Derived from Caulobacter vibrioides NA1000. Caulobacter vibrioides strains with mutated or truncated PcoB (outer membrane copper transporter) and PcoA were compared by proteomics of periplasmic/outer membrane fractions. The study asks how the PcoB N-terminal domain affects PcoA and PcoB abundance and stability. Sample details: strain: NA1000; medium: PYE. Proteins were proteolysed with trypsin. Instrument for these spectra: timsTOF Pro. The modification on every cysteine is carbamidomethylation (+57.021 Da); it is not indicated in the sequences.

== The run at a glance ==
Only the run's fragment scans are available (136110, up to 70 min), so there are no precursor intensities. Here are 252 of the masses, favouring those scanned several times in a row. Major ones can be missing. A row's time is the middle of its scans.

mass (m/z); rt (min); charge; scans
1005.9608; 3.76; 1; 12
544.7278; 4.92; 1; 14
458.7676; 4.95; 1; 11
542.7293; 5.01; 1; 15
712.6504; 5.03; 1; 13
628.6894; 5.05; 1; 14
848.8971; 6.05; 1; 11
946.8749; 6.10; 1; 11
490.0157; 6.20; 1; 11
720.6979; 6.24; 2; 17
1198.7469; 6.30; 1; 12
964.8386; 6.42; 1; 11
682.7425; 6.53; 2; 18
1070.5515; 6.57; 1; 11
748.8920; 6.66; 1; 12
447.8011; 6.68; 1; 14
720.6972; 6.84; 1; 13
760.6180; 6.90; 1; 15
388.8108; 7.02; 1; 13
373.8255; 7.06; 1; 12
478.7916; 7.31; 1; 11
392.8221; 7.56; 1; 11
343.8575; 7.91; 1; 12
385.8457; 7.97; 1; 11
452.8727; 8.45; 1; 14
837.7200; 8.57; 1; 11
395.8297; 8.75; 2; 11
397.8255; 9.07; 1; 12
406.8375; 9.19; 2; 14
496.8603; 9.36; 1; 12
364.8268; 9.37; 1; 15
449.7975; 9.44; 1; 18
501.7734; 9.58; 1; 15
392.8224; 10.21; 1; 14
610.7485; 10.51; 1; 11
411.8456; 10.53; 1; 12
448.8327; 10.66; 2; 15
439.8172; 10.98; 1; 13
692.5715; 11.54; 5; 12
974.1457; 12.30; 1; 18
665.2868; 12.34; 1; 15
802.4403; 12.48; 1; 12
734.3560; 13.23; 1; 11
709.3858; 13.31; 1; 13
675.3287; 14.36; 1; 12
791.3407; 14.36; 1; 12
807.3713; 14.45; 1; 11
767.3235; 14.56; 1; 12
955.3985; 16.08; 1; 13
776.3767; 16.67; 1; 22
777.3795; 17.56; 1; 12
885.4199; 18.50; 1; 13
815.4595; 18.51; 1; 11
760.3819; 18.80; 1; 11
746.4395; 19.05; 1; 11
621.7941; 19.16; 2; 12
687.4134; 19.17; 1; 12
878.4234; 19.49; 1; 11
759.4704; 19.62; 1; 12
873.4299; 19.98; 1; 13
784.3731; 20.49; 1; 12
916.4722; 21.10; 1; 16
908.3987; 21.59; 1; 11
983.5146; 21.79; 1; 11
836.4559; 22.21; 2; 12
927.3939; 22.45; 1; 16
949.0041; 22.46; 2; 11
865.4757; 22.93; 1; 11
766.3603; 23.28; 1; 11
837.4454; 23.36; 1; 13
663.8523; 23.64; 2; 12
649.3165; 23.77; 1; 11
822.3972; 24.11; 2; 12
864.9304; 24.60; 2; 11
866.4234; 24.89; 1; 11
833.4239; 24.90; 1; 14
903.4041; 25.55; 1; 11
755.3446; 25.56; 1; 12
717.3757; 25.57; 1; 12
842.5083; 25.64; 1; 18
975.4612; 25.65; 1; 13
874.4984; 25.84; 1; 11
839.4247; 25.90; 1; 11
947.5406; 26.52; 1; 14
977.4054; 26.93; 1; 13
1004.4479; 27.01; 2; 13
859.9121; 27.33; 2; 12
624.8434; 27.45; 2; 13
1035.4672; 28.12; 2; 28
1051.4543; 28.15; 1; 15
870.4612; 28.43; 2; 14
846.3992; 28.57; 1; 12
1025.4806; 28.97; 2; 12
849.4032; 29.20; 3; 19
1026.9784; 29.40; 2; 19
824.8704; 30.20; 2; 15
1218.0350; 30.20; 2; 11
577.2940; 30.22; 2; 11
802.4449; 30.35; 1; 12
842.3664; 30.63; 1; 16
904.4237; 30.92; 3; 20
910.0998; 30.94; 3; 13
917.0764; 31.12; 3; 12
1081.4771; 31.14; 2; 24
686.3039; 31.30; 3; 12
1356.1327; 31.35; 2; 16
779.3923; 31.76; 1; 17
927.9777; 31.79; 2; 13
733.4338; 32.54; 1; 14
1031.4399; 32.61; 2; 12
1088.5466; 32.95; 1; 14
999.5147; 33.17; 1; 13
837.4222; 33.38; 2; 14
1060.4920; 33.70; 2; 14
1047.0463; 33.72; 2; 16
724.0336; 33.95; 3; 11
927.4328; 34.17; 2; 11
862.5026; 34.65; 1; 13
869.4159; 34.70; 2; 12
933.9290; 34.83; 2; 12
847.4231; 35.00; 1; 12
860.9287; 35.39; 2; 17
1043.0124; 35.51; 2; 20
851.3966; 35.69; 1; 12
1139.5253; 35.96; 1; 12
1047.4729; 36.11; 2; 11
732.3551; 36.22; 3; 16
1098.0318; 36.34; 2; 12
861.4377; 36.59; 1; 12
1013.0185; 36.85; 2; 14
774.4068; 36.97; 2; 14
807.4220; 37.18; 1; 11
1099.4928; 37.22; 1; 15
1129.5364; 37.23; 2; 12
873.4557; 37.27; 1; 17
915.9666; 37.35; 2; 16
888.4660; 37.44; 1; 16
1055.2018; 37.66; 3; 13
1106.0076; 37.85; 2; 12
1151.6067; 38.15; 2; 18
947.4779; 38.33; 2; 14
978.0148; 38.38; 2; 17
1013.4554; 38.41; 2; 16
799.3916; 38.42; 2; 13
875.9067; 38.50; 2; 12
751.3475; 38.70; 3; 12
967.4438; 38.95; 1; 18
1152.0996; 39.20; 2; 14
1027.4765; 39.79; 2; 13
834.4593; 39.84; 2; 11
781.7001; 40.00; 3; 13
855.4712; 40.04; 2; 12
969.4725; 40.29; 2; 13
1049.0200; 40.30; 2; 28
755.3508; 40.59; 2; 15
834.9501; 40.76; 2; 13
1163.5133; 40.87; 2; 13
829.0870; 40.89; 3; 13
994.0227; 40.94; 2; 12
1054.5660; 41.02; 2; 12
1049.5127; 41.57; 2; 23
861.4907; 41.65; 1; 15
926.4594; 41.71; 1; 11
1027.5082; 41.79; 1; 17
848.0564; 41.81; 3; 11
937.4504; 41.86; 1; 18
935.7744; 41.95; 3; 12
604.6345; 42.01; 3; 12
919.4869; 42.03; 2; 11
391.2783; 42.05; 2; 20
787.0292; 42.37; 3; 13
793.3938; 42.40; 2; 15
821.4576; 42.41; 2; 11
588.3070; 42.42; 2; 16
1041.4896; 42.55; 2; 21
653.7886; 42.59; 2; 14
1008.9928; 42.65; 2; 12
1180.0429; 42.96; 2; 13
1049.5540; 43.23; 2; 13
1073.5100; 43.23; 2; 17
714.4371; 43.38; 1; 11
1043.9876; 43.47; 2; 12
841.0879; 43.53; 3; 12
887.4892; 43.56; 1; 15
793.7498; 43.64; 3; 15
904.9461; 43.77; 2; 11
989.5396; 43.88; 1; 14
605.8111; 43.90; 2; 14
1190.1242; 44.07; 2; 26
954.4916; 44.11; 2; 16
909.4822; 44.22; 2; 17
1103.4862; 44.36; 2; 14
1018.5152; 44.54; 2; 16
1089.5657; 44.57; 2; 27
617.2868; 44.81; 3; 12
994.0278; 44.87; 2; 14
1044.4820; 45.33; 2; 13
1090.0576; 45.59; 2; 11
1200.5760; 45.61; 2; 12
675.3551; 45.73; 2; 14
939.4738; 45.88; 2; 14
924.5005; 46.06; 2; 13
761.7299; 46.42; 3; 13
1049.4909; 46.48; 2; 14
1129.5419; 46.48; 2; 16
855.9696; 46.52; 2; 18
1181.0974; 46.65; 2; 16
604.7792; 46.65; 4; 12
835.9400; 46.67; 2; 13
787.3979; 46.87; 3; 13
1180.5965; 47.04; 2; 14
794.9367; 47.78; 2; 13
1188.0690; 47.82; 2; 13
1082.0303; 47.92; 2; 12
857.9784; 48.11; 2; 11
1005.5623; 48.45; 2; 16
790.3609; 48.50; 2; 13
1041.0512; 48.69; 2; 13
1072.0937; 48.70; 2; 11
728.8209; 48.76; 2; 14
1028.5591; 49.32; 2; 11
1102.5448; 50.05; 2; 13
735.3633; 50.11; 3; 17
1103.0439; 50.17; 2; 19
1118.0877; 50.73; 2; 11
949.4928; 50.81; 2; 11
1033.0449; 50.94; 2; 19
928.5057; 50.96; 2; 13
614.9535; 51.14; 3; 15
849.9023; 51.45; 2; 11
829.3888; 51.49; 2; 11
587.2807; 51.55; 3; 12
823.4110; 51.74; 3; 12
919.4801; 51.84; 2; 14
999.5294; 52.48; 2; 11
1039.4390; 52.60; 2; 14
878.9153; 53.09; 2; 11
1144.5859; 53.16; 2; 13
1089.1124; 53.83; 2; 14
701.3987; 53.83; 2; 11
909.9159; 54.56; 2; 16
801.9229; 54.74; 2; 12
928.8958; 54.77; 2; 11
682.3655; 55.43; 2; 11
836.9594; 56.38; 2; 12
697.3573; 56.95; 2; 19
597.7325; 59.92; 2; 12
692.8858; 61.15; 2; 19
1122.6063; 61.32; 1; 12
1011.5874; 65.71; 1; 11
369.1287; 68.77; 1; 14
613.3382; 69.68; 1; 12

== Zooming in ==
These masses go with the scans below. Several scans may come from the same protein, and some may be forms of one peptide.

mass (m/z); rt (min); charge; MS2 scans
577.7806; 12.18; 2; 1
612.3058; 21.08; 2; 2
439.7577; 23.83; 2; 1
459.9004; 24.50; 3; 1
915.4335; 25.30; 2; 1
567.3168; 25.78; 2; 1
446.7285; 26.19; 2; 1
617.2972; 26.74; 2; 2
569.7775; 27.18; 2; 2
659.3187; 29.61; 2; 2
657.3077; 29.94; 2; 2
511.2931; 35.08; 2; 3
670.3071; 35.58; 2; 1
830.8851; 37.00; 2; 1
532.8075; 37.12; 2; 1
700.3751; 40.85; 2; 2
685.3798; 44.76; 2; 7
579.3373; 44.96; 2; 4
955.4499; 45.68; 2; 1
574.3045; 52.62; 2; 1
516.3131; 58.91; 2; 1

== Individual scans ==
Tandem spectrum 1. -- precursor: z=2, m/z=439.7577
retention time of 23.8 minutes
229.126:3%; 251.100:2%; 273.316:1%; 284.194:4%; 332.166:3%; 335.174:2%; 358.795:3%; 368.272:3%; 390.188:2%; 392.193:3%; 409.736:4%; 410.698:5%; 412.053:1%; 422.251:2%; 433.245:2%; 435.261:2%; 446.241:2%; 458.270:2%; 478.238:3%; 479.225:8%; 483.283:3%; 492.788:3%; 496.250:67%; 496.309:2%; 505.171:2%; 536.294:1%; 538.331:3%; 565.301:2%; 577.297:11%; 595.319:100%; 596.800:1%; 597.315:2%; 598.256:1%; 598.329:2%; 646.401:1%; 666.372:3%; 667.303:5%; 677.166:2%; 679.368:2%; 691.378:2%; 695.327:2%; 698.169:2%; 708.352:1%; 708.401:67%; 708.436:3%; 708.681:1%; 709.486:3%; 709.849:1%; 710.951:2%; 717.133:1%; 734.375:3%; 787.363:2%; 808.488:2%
Fragment ions: 595.319 is y5; 708.401 is y6; 284.194 is b3; 691.378 is y6-NH3
Suggested sequence: LGLPPPER
Posterior probability: 40%
Other contenders: something unlisted, probability 60%
From: ATP-dependent nuclease subunit B AddB (addB, A0A0H3CC48), if the peptide is right

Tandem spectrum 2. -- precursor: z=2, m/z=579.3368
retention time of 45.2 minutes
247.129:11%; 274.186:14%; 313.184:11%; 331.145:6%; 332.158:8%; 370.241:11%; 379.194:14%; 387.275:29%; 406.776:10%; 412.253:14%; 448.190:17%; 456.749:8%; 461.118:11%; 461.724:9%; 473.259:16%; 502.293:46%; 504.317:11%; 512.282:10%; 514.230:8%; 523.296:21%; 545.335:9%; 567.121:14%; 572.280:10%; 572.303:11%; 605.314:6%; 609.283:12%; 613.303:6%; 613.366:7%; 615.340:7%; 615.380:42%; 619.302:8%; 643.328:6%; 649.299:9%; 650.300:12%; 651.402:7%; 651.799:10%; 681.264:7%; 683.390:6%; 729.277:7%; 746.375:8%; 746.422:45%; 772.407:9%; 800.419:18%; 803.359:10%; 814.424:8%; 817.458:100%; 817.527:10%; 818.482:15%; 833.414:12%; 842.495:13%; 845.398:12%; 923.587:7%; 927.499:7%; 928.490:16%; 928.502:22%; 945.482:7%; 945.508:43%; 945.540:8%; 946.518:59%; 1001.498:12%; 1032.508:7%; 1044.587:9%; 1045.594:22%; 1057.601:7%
Fragment ions: 817.458 is y7; 502.293 is y4; 746.422 is y6; 945.508 is y8; 615.380 is y5; 387.275 is y3; 800.419 is y7-NH3; 928.490 is y8-NH3; 473.259 is y8^2+; 274.186 is y2; 412.253 is b4; 370.241 is y3-NH3; 1044.587 is y9; 927.499 is y8-H2O
Suggested sequence: IVQAMLDLVR
Posterior probability: 99%
From: AcrR-family transcriptional regulator (CCNA_01235, A0A0H3C6V4)

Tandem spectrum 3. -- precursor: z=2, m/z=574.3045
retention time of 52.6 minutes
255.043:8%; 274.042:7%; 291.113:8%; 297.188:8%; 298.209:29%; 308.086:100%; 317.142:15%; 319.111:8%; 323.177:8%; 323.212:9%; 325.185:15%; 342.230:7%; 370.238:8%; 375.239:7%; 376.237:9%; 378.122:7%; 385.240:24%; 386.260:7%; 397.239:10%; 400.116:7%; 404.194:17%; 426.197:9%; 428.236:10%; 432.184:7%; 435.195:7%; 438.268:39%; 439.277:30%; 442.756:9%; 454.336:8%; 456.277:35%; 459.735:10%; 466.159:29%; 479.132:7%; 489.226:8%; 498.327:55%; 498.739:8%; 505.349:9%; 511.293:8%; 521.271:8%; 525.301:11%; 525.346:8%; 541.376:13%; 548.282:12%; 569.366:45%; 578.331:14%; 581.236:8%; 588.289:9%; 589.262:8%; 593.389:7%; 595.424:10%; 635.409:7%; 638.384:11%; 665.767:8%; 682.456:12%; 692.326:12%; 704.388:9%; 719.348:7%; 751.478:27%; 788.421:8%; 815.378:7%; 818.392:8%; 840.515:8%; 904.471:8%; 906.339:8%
Fragment ions: 308.086 is y2; 569.366 is b6; 438.268 is b5-H2O; 456.277 is b5; 466.159 is y4; 298.209 is b3; 751.478 is b8-H2O; 385.240 is b4; 682.456 is b7; 692.326 is y6; 840.515 is b9
Suggested sequence: ALLSALISACE
Posterior probability: 99%
From: Phosphinothricin N-acetyltransferase (CCNA_00984, A0A0H3C6W1)

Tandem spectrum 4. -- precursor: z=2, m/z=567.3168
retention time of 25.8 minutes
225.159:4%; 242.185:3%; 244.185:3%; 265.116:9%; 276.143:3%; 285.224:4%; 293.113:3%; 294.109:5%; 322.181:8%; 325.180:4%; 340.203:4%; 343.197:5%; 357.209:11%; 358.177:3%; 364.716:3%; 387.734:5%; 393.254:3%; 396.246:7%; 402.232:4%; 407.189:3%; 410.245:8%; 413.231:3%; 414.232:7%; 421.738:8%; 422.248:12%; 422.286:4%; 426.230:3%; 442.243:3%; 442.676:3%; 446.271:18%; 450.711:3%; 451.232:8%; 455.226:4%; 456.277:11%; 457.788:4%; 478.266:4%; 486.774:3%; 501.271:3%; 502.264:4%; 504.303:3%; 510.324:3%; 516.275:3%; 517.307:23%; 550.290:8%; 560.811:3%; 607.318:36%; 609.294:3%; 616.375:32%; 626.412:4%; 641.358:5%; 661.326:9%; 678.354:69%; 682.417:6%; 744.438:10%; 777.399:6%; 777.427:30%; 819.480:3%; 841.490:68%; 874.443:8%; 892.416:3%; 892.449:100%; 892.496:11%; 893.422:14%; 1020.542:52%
Fragment ions: 892.449 is y8; 678.354 is y6; 1020.542 is y9; 607.318 is y5; 777.427 is y7; 357.209 is b3; 456.277 is b4; 661.326 is y6-NH3; 322.181 is y2; 550.290 is y4; 874.443 is y8-H2O; 451.232 is y3; 414.232 is KDVA internal; 343.197 is KDV internal; 502.264 is y9-NH3^2+; 225.159 is b2-NH3; 242.185 is b2
Suggested sequence: LKDVAGVEFR
Posterior probability: 99%
From: Inositol monophosphatase (CCNA_00309, A0A0H3C6H7)

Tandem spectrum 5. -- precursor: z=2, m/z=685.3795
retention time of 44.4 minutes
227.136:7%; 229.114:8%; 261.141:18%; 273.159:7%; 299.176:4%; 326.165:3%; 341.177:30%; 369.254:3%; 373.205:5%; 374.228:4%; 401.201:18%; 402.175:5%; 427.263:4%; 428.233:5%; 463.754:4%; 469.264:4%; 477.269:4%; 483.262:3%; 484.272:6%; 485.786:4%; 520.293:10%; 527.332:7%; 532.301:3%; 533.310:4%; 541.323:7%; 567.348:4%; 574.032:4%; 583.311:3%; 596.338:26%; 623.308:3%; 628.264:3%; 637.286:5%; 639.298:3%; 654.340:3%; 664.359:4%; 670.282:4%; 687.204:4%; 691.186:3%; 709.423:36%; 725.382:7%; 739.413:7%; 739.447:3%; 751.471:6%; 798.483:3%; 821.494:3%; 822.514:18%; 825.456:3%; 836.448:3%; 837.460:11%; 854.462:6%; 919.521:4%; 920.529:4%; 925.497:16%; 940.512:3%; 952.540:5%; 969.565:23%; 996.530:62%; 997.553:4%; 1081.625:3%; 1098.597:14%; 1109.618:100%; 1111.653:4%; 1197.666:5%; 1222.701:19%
Fragment ions: 1109.618 is b11; 996.530 is b10; 596.338 is PDKIAA internal; 969.565 is y9; 1222.701 is b12; 401.201 is b4; 261.141 is y2; 925.497 is b9; 1098.597 is y10; 854.462 is b8; 952.540 is y9-NH3; 1197.666 is y11; 373.205 is a4; 374.228 is y3; 1081.625 is a11; 836.448 is b8-H2O
Suggested sequence: TAVEPDKIAALIE
Posterior probability: 99%
From: Chaperone protein dnaK (CCNA_01543, A0A0H3C6X4)

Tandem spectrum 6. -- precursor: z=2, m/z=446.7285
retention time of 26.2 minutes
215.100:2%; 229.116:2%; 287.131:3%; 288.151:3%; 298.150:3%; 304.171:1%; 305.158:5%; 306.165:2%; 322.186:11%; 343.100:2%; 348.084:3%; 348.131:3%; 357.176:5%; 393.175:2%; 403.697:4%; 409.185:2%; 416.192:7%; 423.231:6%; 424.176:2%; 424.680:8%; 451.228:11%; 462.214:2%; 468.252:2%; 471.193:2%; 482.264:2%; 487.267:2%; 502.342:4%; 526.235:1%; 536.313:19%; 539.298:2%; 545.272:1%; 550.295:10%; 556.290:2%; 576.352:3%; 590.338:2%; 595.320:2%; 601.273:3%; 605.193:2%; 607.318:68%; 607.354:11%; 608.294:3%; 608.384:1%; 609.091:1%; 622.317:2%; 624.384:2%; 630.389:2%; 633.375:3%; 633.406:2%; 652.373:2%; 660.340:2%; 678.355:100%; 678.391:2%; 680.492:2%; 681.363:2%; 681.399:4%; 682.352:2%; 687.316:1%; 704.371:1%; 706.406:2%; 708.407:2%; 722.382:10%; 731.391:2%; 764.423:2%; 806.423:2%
Relative to scan 4, this peptide measures about 241.18 Da lighter. Shared peaks include that scan's y2, y3, y4, y5 and y6. Moved by the same mass: that scan's b4 to 215.100 (b2 here).
Fragment ions: 678.355 is y6; 607.318 is y5; 451.228 is y3; 322.186 is y2; 550.295 is y4; 305.158 is y2-NH3; 357.176 is AGVE internal; 215.100 is b2; 660.340 is y6-H2O; 229.116 is VE internal
Suggested sequence: DVAGVEFR
Posterior probability: 99%
From: Inositol monophosphatase (CCNA_00309, A0A0H3C6H7)

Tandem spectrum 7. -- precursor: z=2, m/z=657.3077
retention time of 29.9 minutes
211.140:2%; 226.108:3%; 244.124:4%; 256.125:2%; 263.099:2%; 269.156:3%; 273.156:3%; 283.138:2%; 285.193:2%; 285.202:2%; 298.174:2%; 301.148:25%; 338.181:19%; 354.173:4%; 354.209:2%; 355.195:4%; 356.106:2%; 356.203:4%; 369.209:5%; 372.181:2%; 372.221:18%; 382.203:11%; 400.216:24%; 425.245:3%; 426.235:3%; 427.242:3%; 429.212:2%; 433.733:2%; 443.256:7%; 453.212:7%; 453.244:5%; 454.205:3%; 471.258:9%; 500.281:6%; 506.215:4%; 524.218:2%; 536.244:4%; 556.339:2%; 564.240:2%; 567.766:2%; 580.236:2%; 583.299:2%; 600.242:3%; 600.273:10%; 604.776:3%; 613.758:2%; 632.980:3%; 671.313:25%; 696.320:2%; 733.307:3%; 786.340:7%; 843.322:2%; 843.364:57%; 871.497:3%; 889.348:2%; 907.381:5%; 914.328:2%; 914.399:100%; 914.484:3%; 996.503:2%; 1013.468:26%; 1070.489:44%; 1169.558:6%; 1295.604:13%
Fragment ions: 914.399 is y8; 843.364 is y7; 1070.489 is y10; 1013.468 is y9; 301.148 is b4; 671.313 is y5; 400.216 is b5; 338.181 is y2; 372.221 is a5; 382.203 is b5-H2O; 600.273 is y4; 471.258 is b6; 786.340 is y6; 453.212 is y3; 1169.558 is y11; 453.244 is b6-H2O; 273.156 is a4; 283.138 is b4-H2O; 696.320 is b9-H2O
Suggested sequence: SGVGVAGDAFDYR
Posterior probability: 99%
From: Chaperone protein dnaK (CCNA_01543, A0A0H3C6X4)

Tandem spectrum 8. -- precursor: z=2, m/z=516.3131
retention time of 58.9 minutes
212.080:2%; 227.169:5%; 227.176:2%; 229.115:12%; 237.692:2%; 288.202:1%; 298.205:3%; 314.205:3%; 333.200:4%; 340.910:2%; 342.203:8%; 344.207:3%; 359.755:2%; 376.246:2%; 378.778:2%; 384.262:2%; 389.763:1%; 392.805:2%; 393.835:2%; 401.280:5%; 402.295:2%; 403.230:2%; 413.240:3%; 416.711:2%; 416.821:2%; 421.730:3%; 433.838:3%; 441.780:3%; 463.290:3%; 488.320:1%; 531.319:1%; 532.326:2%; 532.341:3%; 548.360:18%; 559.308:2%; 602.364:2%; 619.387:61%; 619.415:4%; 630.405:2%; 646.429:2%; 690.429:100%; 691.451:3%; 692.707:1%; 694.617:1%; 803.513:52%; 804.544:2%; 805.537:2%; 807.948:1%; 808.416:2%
Fragment ions: 690.429 is y6; 619.387 is y5; 803.513 is y7; 548.360 is y4; 229.115 is b2; 342.203 is b3; 401.280 is y3; 314.205 is a3; 413.240 is b4; 602.364 is y5-NH3; 227.176 is LL internal; 384.262 is y3-NH3; 531.319 is y4-NH3; 288.202 is y2
Suggested sequence: DLLAAFLLR
Posterior probability: 99%
From: Chaperone protein dnaK (CCNA_01543, A0A0H3C6X4)

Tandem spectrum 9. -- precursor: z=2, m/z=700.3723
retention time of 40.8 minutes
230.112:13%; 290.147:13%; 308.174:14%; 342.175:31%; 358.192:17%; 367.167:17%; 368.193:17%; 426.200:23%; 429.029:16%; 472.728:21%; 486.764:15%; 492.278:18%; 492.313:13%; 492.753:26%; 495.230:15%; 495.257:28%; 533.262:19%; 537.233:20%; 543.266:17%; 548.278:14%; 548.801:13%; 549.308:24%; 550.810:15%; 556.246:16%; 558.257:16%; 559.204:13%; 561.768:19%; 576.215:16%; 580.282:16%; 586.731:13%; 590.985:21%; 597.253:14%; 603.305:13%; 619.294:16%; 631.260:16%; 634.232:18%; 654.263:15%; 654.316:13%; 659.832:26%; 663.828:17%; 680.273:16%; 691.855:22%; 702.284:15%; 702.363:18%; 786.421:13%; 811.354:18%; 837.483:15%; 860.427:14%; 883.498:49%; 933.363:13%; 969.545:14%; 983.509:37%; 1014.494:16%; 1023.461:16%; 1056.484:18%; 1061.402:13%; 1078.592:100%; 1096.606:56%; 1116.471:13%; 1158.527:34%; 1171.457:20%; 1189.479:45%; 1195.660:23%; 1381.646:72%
Fragment ions: -
Suggested sequence: no reliable match

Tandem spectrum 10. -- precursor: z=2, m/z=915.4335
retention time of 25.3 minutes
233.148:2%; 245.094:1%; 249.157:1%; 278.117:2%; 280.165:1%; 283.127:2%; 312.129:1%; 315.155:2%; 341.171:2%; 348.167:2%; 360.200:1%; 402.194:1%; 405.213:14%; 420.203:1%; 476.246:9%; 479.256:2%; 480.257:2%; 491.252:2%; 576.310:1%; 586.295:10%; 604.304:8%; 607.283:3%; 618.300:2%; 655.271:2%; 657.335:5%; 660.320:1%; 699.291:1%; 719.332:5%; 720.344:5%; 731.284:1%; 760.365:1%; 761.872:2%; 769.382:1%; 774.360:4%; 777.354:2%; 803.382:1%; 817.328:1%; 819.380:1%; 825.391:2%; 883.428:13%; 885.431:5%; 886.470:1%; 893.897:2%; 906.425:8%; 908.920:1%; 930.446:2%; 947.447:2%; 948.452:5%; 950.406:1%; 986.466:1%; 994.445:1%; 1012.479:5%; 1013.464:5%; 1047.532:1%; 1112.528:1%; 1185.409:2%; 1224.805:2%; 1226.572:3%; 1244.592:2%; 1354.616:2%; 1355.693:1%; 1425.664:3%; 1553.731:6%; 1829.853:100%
Fragment ions: 405.213 is b3; 883.428 is y9; 586.295 is y6; 476.246 is b4; 604.304 is b6; 906.425 is precursor-H2O^2+; 1553.731 is y16; 657.335 is y7; 719.332 is b7; 1012.479 is y10; 1226.572 is y12; 1425.664 is y15; 947.447 is b9; 825.391 is y17-NH3^2+; 1244.592 is b12; 777.354 is y16^2+; 1354.616 is y14; 576.310 is a6; 249.157 is a2; 994.445 is y10-H2O
Suggested sequence: YLQAGADVEPEAPAADGR
Posterior probability: 99%
From: AcrR-family transcriptional regulator (CCNA_01235, A0A0H3C6V4)

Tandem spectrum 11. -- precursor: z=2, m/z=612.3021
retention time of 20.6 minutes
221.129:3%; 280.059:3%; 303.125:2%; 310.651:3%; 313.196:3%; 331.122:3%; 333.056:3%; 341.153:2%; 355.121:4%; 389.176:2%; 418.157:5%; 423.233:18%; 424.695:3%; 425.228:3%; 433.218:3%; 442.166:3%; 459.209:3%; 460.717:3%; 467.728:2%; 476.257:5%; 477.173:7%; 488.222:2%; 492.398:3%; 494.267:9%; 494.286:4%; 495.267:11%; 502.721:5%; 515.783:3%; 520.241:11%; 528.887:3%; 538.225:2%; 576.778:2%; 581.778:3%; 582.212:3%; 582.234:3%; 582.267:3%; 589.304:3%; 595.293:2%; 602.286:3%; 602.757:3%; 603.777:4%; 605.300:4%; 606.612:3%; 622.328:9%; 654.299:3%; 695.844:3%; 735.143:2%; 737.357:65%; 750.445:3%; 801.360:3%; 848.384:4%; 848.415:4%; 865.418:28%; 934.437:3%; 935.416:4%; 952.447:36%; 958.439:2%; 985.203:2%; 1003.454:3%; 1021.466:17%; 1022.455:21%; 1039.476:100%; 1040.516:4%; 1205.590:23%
Fragment ions: 1039.476 is y9; 737.357 is y6; 952.447 is y8; 865.418 is y7; 1022.455 is y9-NH3; 423.233 is y3; 1021.466 is y9-H2O; 520.241 is y9^2+; 622.328 is y5; 494.267 is y4; 418.157 is SSQD internal; 476.257 is y4-H2O; 848.384 is y7-NH3; 935.416 is y8-NH3; 605.300 is y5-NH3; 934.437 is y8-H2O; 602.286 is b6; 424.695 is y7-NH3^2+; 433.218 is y7^2+; 331.122 is SQD internal; 801.360 is b8; 576.778 is y10^2+; 467.728 is y8-H2O^2+
Suggested sequence: ALSSQDQATFR
Posterior probability: 99%
From: Chaperone protein dnaK (CCNA_01543, A0A0H3C6X4)

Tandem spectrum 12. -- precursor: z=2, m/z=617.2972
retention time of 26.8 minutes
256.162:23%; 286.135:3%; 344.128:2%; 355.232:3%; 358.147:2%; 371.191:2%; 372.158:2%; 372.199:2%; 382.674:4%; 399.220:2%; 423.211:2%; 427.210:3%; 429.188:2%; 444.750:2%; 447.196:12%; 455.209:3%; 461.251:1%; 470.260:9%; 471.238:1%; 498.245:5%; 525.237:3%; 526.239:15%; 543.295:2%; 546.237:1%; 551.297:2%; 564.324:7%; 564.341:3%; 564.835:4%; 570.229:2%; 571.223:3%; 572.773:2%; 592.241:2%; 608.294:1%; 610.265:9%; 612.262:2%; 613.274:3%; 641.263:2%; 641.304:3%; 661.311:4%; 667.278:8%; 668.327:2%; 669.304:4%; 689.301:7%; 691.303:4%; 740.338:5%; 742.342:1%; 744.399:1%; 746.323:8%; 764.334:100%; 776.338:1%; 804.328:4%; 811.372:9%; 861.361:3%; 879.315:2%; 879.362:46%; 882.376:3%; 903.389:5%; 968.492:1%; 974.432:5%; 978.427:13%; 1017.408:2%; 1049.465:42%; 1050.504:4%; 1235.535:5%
Fragment ions: 764.334 is y7; 879.362 is y8; 1049.465 is y10; 256.162 is b3; 526.239 is PGYHA internal; 978.427 is y9; 447.196 is y4; 610.265 is y5; 470.260 is b5; 667.278 is y6; 689.301 is PGYHAY internal; 498.245 is b10^2+; 382.674 is y7^2+; 355.232 is b4; 525.237 is y10^2+; 861.361 is y8-H2O; 429.188 is y4-H2O; 399.220 is IAVD internal; 358.147 is GYH internal; 572.773 is y11-H2O^2+; 608.294 is precursor-H2O^2+
Suggested sequence: AIAVDPGYHAYG
Posterior probability: 99%
From: peptidoglycan lytic exotransglycosylase (CCNA_03856, A0A0H3CDC9)

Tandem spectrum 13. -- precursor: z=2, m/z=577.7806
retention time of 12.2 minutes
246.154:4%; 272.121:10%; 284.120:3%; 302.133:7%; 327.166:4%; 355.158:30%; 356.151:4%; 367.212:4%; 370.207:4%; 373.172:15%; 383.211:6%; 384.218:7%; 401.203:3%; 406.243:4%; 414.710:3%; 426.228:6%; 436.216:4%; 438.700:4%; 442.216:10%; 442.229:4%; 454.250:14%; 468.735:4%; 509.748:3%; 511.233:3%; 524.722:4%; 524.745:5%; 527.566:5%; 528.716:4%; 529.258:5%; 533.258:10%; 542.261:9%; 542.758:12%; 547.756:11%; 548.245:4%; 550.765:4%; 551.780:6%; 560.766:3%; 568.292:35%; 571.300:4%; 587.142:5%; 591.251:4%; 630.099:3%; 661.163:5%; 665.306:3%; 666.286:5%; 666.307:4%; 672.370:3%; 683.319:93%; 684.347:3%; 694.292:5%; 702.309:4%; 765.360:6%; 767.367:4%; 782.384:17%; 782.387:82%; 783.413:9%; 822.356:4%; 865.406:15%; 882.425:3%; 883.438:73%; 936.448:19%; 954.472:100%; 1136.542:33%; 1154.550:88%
Fragment ions: 954.472 is y9; 683.319 is y6; 1154.550 is precursor; 782.387 is y7; 883.438 is y8; 568.292 is y5; 355.158 is b4-H2O; 936.448 is y9-H2O; 373.172 is b4; 454.250 is y4; 542.758 is y10^2+ isotope; 533.258 is y10-H2O^2+; 442.216 is y8^2+; 272.121 is b3; 542.261 is y10^2+; 302.133 is Q(deam)AT internal; 383.211 is y3; 765.360 is y7-NH3; 666.286 is y6-NH3; 246.154 is y2; 468.735 is y9-H2O^2+; 284.120 is Q(deam)AT-H2O internal; 401.203 is Q(deam)ATV internal; 665.306 is y6-H2O
Suggested sequence: AQ(deam)ATVDNAHAR
Posterior probability: 99%
From: Inositol monophosphatase (CCNA_00309, A0A0H3C6H7)

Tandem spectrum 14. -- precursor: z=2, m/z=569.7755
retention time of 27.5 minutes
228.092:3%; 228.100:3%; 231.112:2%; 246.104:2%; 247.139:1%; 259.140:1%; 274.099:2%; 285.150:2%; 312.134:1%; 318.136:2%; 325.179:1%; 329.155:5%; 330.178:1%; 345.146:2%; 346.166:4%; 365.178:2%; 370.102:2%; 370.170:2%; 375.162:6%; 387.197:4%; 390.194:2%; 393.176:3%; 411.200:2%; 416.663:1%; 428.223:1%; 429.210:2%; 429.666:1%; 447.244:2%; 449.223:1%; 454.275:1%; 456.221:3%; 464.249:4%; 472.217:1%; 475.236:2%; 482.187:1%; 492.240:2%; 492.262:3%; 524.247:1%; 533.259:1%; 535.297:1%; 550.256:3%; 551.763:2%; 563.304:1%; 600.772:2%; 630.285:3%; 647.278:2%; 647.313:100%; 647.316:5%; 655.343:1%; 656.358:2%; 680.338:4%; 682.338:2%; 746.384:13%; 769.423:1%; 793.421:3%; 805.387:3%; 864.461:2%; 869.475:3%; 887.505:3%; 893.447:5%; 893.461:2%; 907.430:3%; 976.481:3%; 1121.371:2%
Fragment ions: 647.313 is y5; 746.384 is y6; 375.162 is b4-H2O; 893.447 is y7; 387.197 is y3; 464.249 is a5; 976.481 is y8-H2O; 393.176 is b4; 630.285 is y5-NH3; 550.256 is y4; 228.100 is b3-H2O; 365.178 is y6-NH3^2+; 492.240 is b5; 370.170 is y3-NH3; 246.104 is b3
Suggested sequence: GSTFVPYPDR
Posterior probability: 99%
From: peptidoglycan lytic exotransglycosylase (CCNA_03856, A0A0H3CDC9)

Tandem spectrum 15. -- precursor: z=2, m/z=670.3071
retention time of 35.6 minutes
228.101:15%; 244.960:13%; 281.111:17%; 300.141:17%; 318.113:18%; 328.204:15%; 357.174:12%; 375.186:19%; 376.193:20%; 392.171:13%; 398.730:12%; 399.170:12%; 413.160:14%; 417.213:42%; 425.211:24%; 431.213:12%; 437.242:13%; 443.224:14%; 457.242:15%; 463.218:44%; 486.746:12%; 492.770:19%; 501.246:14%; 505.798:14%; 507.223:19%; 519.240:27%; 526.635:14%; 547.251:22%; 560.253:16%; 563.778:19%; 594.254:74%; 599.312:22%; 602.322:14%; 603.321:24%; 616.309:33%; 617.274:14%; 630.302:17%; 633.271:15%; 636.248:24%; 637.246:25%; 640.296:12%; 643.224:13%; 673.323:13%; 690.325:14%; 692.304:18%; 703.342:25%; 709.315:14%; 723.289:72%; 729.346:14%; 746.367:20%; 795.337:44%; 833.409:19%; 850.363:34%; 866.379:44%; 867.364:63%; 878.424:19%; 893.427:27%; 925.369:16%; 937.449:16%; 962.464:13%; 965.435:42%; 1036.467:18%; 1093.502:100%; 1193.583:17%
Fragment ions: 1093.502 is b12; 594.254 is b5; 795.337 is b8; 866.379 is b9; 463.218 is b4; 965.435 is b10; 746.367 is y9; 375.186 is y4; 1036.467 is b11; 937.449 is a10; 633.271 is b6-H2O; 602.322 is y7; 357.174 is y4-H2O
Suggested sequence: ADLYMGSGAVAGVE
Posterior probability: 99%
From: peptidoglycan lytic exotransglycosylase (CCNA_03856, A0A0H3CDC9)

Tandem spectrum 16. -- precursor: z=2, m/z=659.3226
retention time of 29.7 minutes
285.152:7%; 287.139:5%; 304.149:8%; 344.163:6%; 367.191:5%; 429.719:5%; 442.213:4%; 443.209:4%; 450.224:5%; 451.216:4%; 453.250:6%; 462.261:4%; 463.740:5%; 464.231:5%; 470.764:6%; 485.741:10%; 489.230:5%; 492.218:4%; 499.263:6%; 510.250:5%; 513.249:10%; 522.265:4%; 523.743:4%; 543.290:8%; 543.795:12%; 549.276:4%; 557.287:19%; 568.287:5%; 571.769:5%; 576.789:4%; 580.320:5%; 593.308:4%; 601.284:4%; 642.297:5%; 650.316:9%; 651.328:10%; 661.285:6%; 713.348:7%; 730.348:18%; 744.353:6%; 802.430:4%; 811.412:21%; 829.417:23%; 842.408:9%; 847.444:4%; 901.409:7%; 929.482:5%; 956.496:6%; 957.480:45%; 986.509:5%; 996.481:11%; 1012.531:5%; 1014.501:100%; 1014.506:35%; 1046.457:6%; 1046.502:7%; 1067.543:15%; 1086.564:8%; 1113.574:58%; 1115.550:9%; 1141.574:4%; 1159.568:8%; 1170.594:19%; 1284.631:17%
Fragment ions: 1014.501 is b10; 1113.574 is b11; 957.480 is b9; 829.417 is b8; 811.412 is b8-H2O; 1170.594 is b12; 557.287 is b11^2+; 730.348 is b7; 996.481 is b10-H2O; 650.316 is precursor-H2O^2+; 1159.568 is y11; 304.149 is y3; 1046.502 is y10; 489.230 is y5; 986.509 is a10; 571.769 is y11-NH3^2+; 929.482 is a9; 1141.574 is y11-H2O; 523.743 is y10^2+; 576.789 is b12-H2O^2+
Suggested sequence: SALSFHSVQGVGE
Posterior probability: 99%
From: Chaperone protein dnaK (CCNA_01543, A0A0H3C6X4)

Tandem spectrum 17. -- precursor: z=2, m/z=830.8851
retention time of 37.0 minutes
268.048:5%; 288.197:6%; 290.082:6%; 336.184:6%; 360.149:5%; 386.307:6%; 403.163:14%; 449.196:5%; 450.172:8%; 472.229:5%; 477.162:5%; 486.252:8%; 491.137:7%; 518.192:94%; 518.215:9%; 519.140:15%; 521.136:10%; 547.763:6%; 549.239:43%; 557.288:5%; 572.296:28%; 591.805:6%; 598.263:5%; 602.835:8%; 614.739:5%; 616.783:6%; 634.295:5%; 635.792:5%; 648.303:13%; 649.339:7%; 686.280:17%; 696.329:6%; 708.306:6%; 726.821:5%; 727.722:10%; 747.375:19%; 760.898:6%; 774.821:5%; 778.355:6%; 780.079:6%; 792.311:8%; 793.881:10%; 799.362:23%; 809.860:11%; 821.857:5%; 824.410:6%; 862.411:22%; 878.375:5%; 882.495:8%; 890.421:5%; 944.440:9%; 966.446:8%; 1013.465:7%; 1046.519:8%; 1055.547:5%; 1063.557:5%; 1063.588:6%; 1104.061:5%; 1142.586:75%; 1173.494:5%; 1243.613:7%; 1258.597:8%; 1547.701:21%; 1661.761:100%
Fragment ions: 518.192 is b4; 549.239 is y4; 572.296 is y10^2+; 799.362 is b7; 862.411 is y7; 1547.701 is y13; 747.375 is y6; 686.280 is b6; 403.163 is b3; 648.303 is y5; 1258.597 is y11; 1046.519 is y9; 450.172 is y3; 1013.465 is b9
Suggested sequence: LCEDPALDVVVCDR
Posterior probability: 99%
From: ADP-L-glycero-D-manno-heptose-6-epimerase (hldD, A0A0H3C831)

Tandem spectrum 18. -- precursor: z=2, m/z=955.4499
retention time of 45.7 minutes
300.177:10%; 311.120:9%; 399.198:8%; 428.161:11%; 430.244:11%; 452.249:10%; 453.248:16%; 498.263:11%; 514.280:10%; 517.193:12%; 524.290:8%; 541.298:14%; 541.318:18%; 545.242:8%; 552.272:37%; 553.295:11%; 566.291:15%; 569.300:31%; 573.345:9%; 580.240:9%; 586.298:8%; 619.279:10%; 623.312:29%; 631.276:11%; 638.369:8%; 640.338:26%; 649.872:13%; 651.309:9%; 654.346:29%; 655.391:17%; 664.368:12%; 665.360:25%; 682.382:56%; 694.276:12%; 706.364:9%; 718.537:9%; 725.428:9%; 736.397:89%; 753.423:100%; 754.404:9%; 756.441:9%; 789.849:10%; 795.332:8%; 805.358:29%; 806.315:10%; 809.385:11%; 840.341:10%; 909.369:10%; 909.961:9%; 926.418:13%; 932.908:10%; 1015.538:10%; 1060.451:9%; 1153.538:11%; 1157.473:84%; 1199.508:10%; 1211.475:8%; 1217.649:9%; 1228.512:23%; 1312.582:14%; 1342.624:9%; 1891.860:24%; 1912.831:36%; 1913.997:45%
Fragment ions: 753.423 is b8; 736.397 is b8-NH3; 1157.473 is y10; 682.382 is b7; 552.272 is b6-NH3; 569.300 is b6; 665.360 is b7-NH3; 1228.512 is y11; 664.368 is b7-H2O; 498.263 is b5; 840.341 is y7; 725.428 is a8; 580.240 is PGYFD internal; 1217.649 is b12; 399.198 is NVNA internal; 1211.475 is y11-NH3
Suggested sequence: GINVNAIAPGYFDTNNTE
Posterior probability: 90%
From: 2-dehydro-3-deoxy-D-gluconate 5-dehydrogenase (CCNA_01559, A0A0H3C8A2)

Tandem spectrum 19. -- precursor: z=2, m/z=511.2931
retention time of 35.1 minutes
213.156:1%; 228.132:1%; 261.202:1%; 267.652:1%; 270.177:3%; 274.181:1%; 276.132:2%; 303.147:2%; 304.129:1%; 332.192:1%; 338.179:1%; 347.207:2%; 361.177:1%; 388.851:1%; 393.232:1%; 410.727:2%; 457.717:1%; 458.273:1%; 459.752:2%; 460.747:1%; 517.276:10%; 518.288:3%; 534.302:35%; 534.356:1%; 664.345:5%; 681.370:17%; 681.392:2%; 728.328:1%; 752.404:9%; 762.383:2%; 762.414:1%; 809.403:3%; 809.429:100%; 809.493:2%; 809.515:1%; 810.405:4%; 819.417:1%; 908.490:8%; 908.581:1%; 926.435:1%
Fragment ions: 809.429 is y7; 534.302 is y4; 681.370 is y5; 517.276 is y4-NH3; 752.404 is y6; 908.490 is y8; 664.345 is y5-NH3; 270.177 is b3; 276.132 is GAF internal; 338.179 is y2; 228.132 is VGA internal; 267.652 is y4^2+; 213.156 is b2
Suggested sequence: LVGAFPVYR
Posterior probability: 99%
From: peptidoglycan lytic exotransglycosylase (CCNA_03856, A0A0H3CDC9)

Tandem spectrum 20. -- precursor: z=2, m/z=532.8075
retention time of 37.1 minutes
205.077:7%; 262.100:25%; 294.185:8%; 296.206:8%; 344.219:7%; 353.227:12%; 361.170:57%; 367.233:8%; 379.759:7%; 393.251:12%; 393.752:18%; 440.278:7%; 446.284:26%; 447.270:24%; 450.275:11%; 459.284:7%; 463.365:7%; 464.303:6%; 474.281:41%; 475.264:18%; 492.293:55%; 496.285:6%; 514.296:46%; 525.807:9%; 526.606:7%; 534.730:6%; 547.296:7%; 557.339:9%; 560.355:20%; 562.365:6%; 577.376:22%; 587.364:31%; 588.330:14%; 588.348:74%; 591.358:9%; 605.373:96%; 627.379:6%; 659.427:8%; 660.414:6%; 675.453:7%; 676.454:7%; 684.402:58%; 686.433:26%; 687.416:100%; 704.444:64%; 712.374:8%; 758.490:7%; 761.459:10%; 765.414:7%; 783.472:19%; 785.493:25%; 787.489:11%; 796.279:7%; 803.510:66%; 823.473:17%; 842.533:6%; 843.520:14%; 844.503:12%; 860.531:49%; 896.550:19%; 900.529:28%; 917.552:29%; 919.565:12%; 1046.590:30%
Fragment ions: 687.416 is b6-NH3; 605.373 is b5; 588.348 is b5-NH3; 803.510 is b7; 704.444 is b6; 361.170 is y4; 492.293 is b4; 860.531 is b8; 474.281 is b4-H2O; 587.364 is b5-H2O; 917.552 is b9; 900.529 is b9-NH3; 686.433 is b6-H2O; 262.100 is y3; 785.493 is b7-H2O; 577.376 is a5; 393.752 is b7-NH3^2+; 475.264 is b4-NH3; 823.473 is y8; 393.251 is b7-H2O^2+; 450.275 is b9-H2O^2+; 294.185 is b5-H2O^2+; 459.284 is b9^2+; 842.533 is b8-H2O
Suggested sequence: QLLHIVVGGE
Posterior probability: 99%
From: Inositol monophosphatase (CCNA_00309, A0A0H3C6H7)

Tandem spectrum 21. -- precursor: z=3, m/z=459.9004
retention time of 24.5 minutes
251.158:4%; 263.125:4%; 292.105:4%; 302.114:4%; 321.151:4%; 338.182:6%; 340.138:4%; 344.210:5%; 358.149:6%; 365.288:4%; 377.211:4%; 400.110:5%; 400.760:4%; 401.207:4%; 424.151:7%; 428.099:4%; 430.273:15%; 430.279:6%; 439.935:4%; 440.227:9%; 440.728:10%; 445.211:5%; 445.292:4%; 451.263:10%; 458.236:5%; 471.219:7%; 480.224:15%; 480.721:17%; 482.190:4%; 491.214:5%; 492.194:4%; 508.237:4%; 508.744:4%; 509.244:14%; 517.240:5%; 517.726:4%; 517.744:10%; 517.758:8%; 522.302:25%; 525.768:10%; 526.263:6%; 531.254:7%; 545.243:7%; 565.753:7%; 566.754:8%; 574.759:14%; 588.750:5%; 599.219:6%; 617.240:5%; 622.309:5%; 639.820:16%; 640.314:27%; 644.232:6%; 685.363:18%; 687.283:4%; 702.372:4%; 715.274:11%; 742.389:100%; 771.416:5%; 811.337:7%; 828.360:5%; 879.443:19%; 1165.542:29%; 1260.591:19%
Fragment ions: 742.389 is y6; 1165.542 is y10; 522.302 is y4; 879.443 is y7; 1260.591 is y11-H2O; 685.363 is y5; 639.820 is y11^2+; 574.759 is y10-NH3^2+; 525.768 is y9^2+; 451.263 is y3; 440.728 is y7^2+ isotope; 440.227 is y7^2+; 338.182 is y2; 358.149 is HGY internal; 517.240 is y9-NH3^2+; 321.151 is y2-NH3
Suggested sequence: VLDGNHGYALYR
Posterior probability: 99%
From: Chaperone protein dnaK (CCNA_01543, A0A0H3C6X4)

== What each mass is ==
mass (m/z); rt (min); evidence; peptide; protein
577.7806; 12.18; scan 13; AQ(deam)ATVDNAHAR; Inositol monophosphatase (A0A0H3C6H7)
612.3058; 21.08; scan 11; ALSSQDQATFR; Chaperone protein dnaK (A0A0H3C6X4)
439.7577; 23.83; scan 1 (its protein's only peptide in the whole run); LGLPPPER (only a guess); addB, if the peptide is right (rests on one peptide)
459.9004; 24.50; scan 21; VLDGNHGYALYR; Chaperone protein dnaK (A0A0H3C6X4)
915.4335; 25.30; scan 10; YLQAGADVEPEAPAADGR; AcrR-family transcriptional regulator (A0A0H3C6V4)
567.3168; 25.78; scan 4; LKDVAGVEFR; Inositol monophosphatase (A0A0H3C6H7)
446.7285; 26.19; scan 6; DVAGVEFR; Inositol monophosphatase (A0A0H3C6H7)
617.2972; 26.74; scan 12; AIAVDPGYHAYG; peptidoglycan lytic exotransglycosylase (A0A0H3CDC9)
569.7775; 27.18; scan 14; GSTFVPYPDR; peptidoglycan lytic exotransglycosylase (A0A0H3CDC9)
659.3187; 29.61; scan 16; SALSFHSVQGVGE; Chaperone protein dnaK (A0A0H3C6X4)
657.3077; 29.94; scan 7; SGVGVAGDAFDYR; Chaperone protein dnaK (A0A0H3C6X4)
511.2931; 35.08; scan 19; LVGAFPVYR; peptidoglycan lytic exotransglycosylase (A0A0H3CDC9)
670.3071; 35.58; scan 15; ADLYMGSGAVAGVE; peptidoglycan lytic exotransglycosylase (A0A0H3CDC9)
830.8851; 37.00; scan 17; LCEDPALDVVVCDR; hldD
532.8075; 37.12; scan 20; QLLHIVVGGE; Inositol monophosphatase (A0A0H3C6H7)
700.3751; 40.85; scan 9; not assigned; -
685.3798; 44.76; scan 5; TAVEPDKIAALIE; Chaperone protein dnaK (A0A0H3C6X4)
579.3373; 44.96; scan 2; IVQAMLDLVR; AcrR-family transcriptional regulator (A0A0H3C6V4)
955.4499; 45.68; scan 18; GINVNAIAPGYFDTNNTE; 2-dehydro-3-deoxy-D-gluconate 5-dehydrogenase (A0A0H3C8A2)
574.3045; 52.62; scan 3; ALLSALISACE; Phosphinothricin N-acetyltransferase (A0A0H3C6W1)
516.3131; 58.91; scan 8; DLLAAFLLR; Chaperone protein dnaK (A0A0H3C6X4)

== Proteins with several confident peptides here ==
- Scans 2 and 10: 2 peptides of AcrR-family transcriptional regulator (CCNA_01235, A0A0H3C6V4). These scans cover residues 7-24 and 35-44 of its 210 residues.
- Scans 4, 6, 13 and 20: 4 peptides of Inositol monophosphatase (CCNA_00309, A0A0H3C6H7). These scans cover residues 8-27 and 52-62 of its 77 residues.
- Scans 5, 7, 8, 11, 16 and 21: 6 peptides of Chaperone protein dnaK (CCNA_01543, A0A0H3C6X4). These scans cover residues 52-64, 117-125, 231-243, 300-324 and 332-342 of its 446 residues.
- Scans 12, 14, 15 and 19: 4 peptides of peptidoglycan lytic exotransglycosylase (CCNA_03856, A0A0H3CDC9). These scans cover residues 185-194, 316-327, 339-347 and 365-378 of its 395 residues.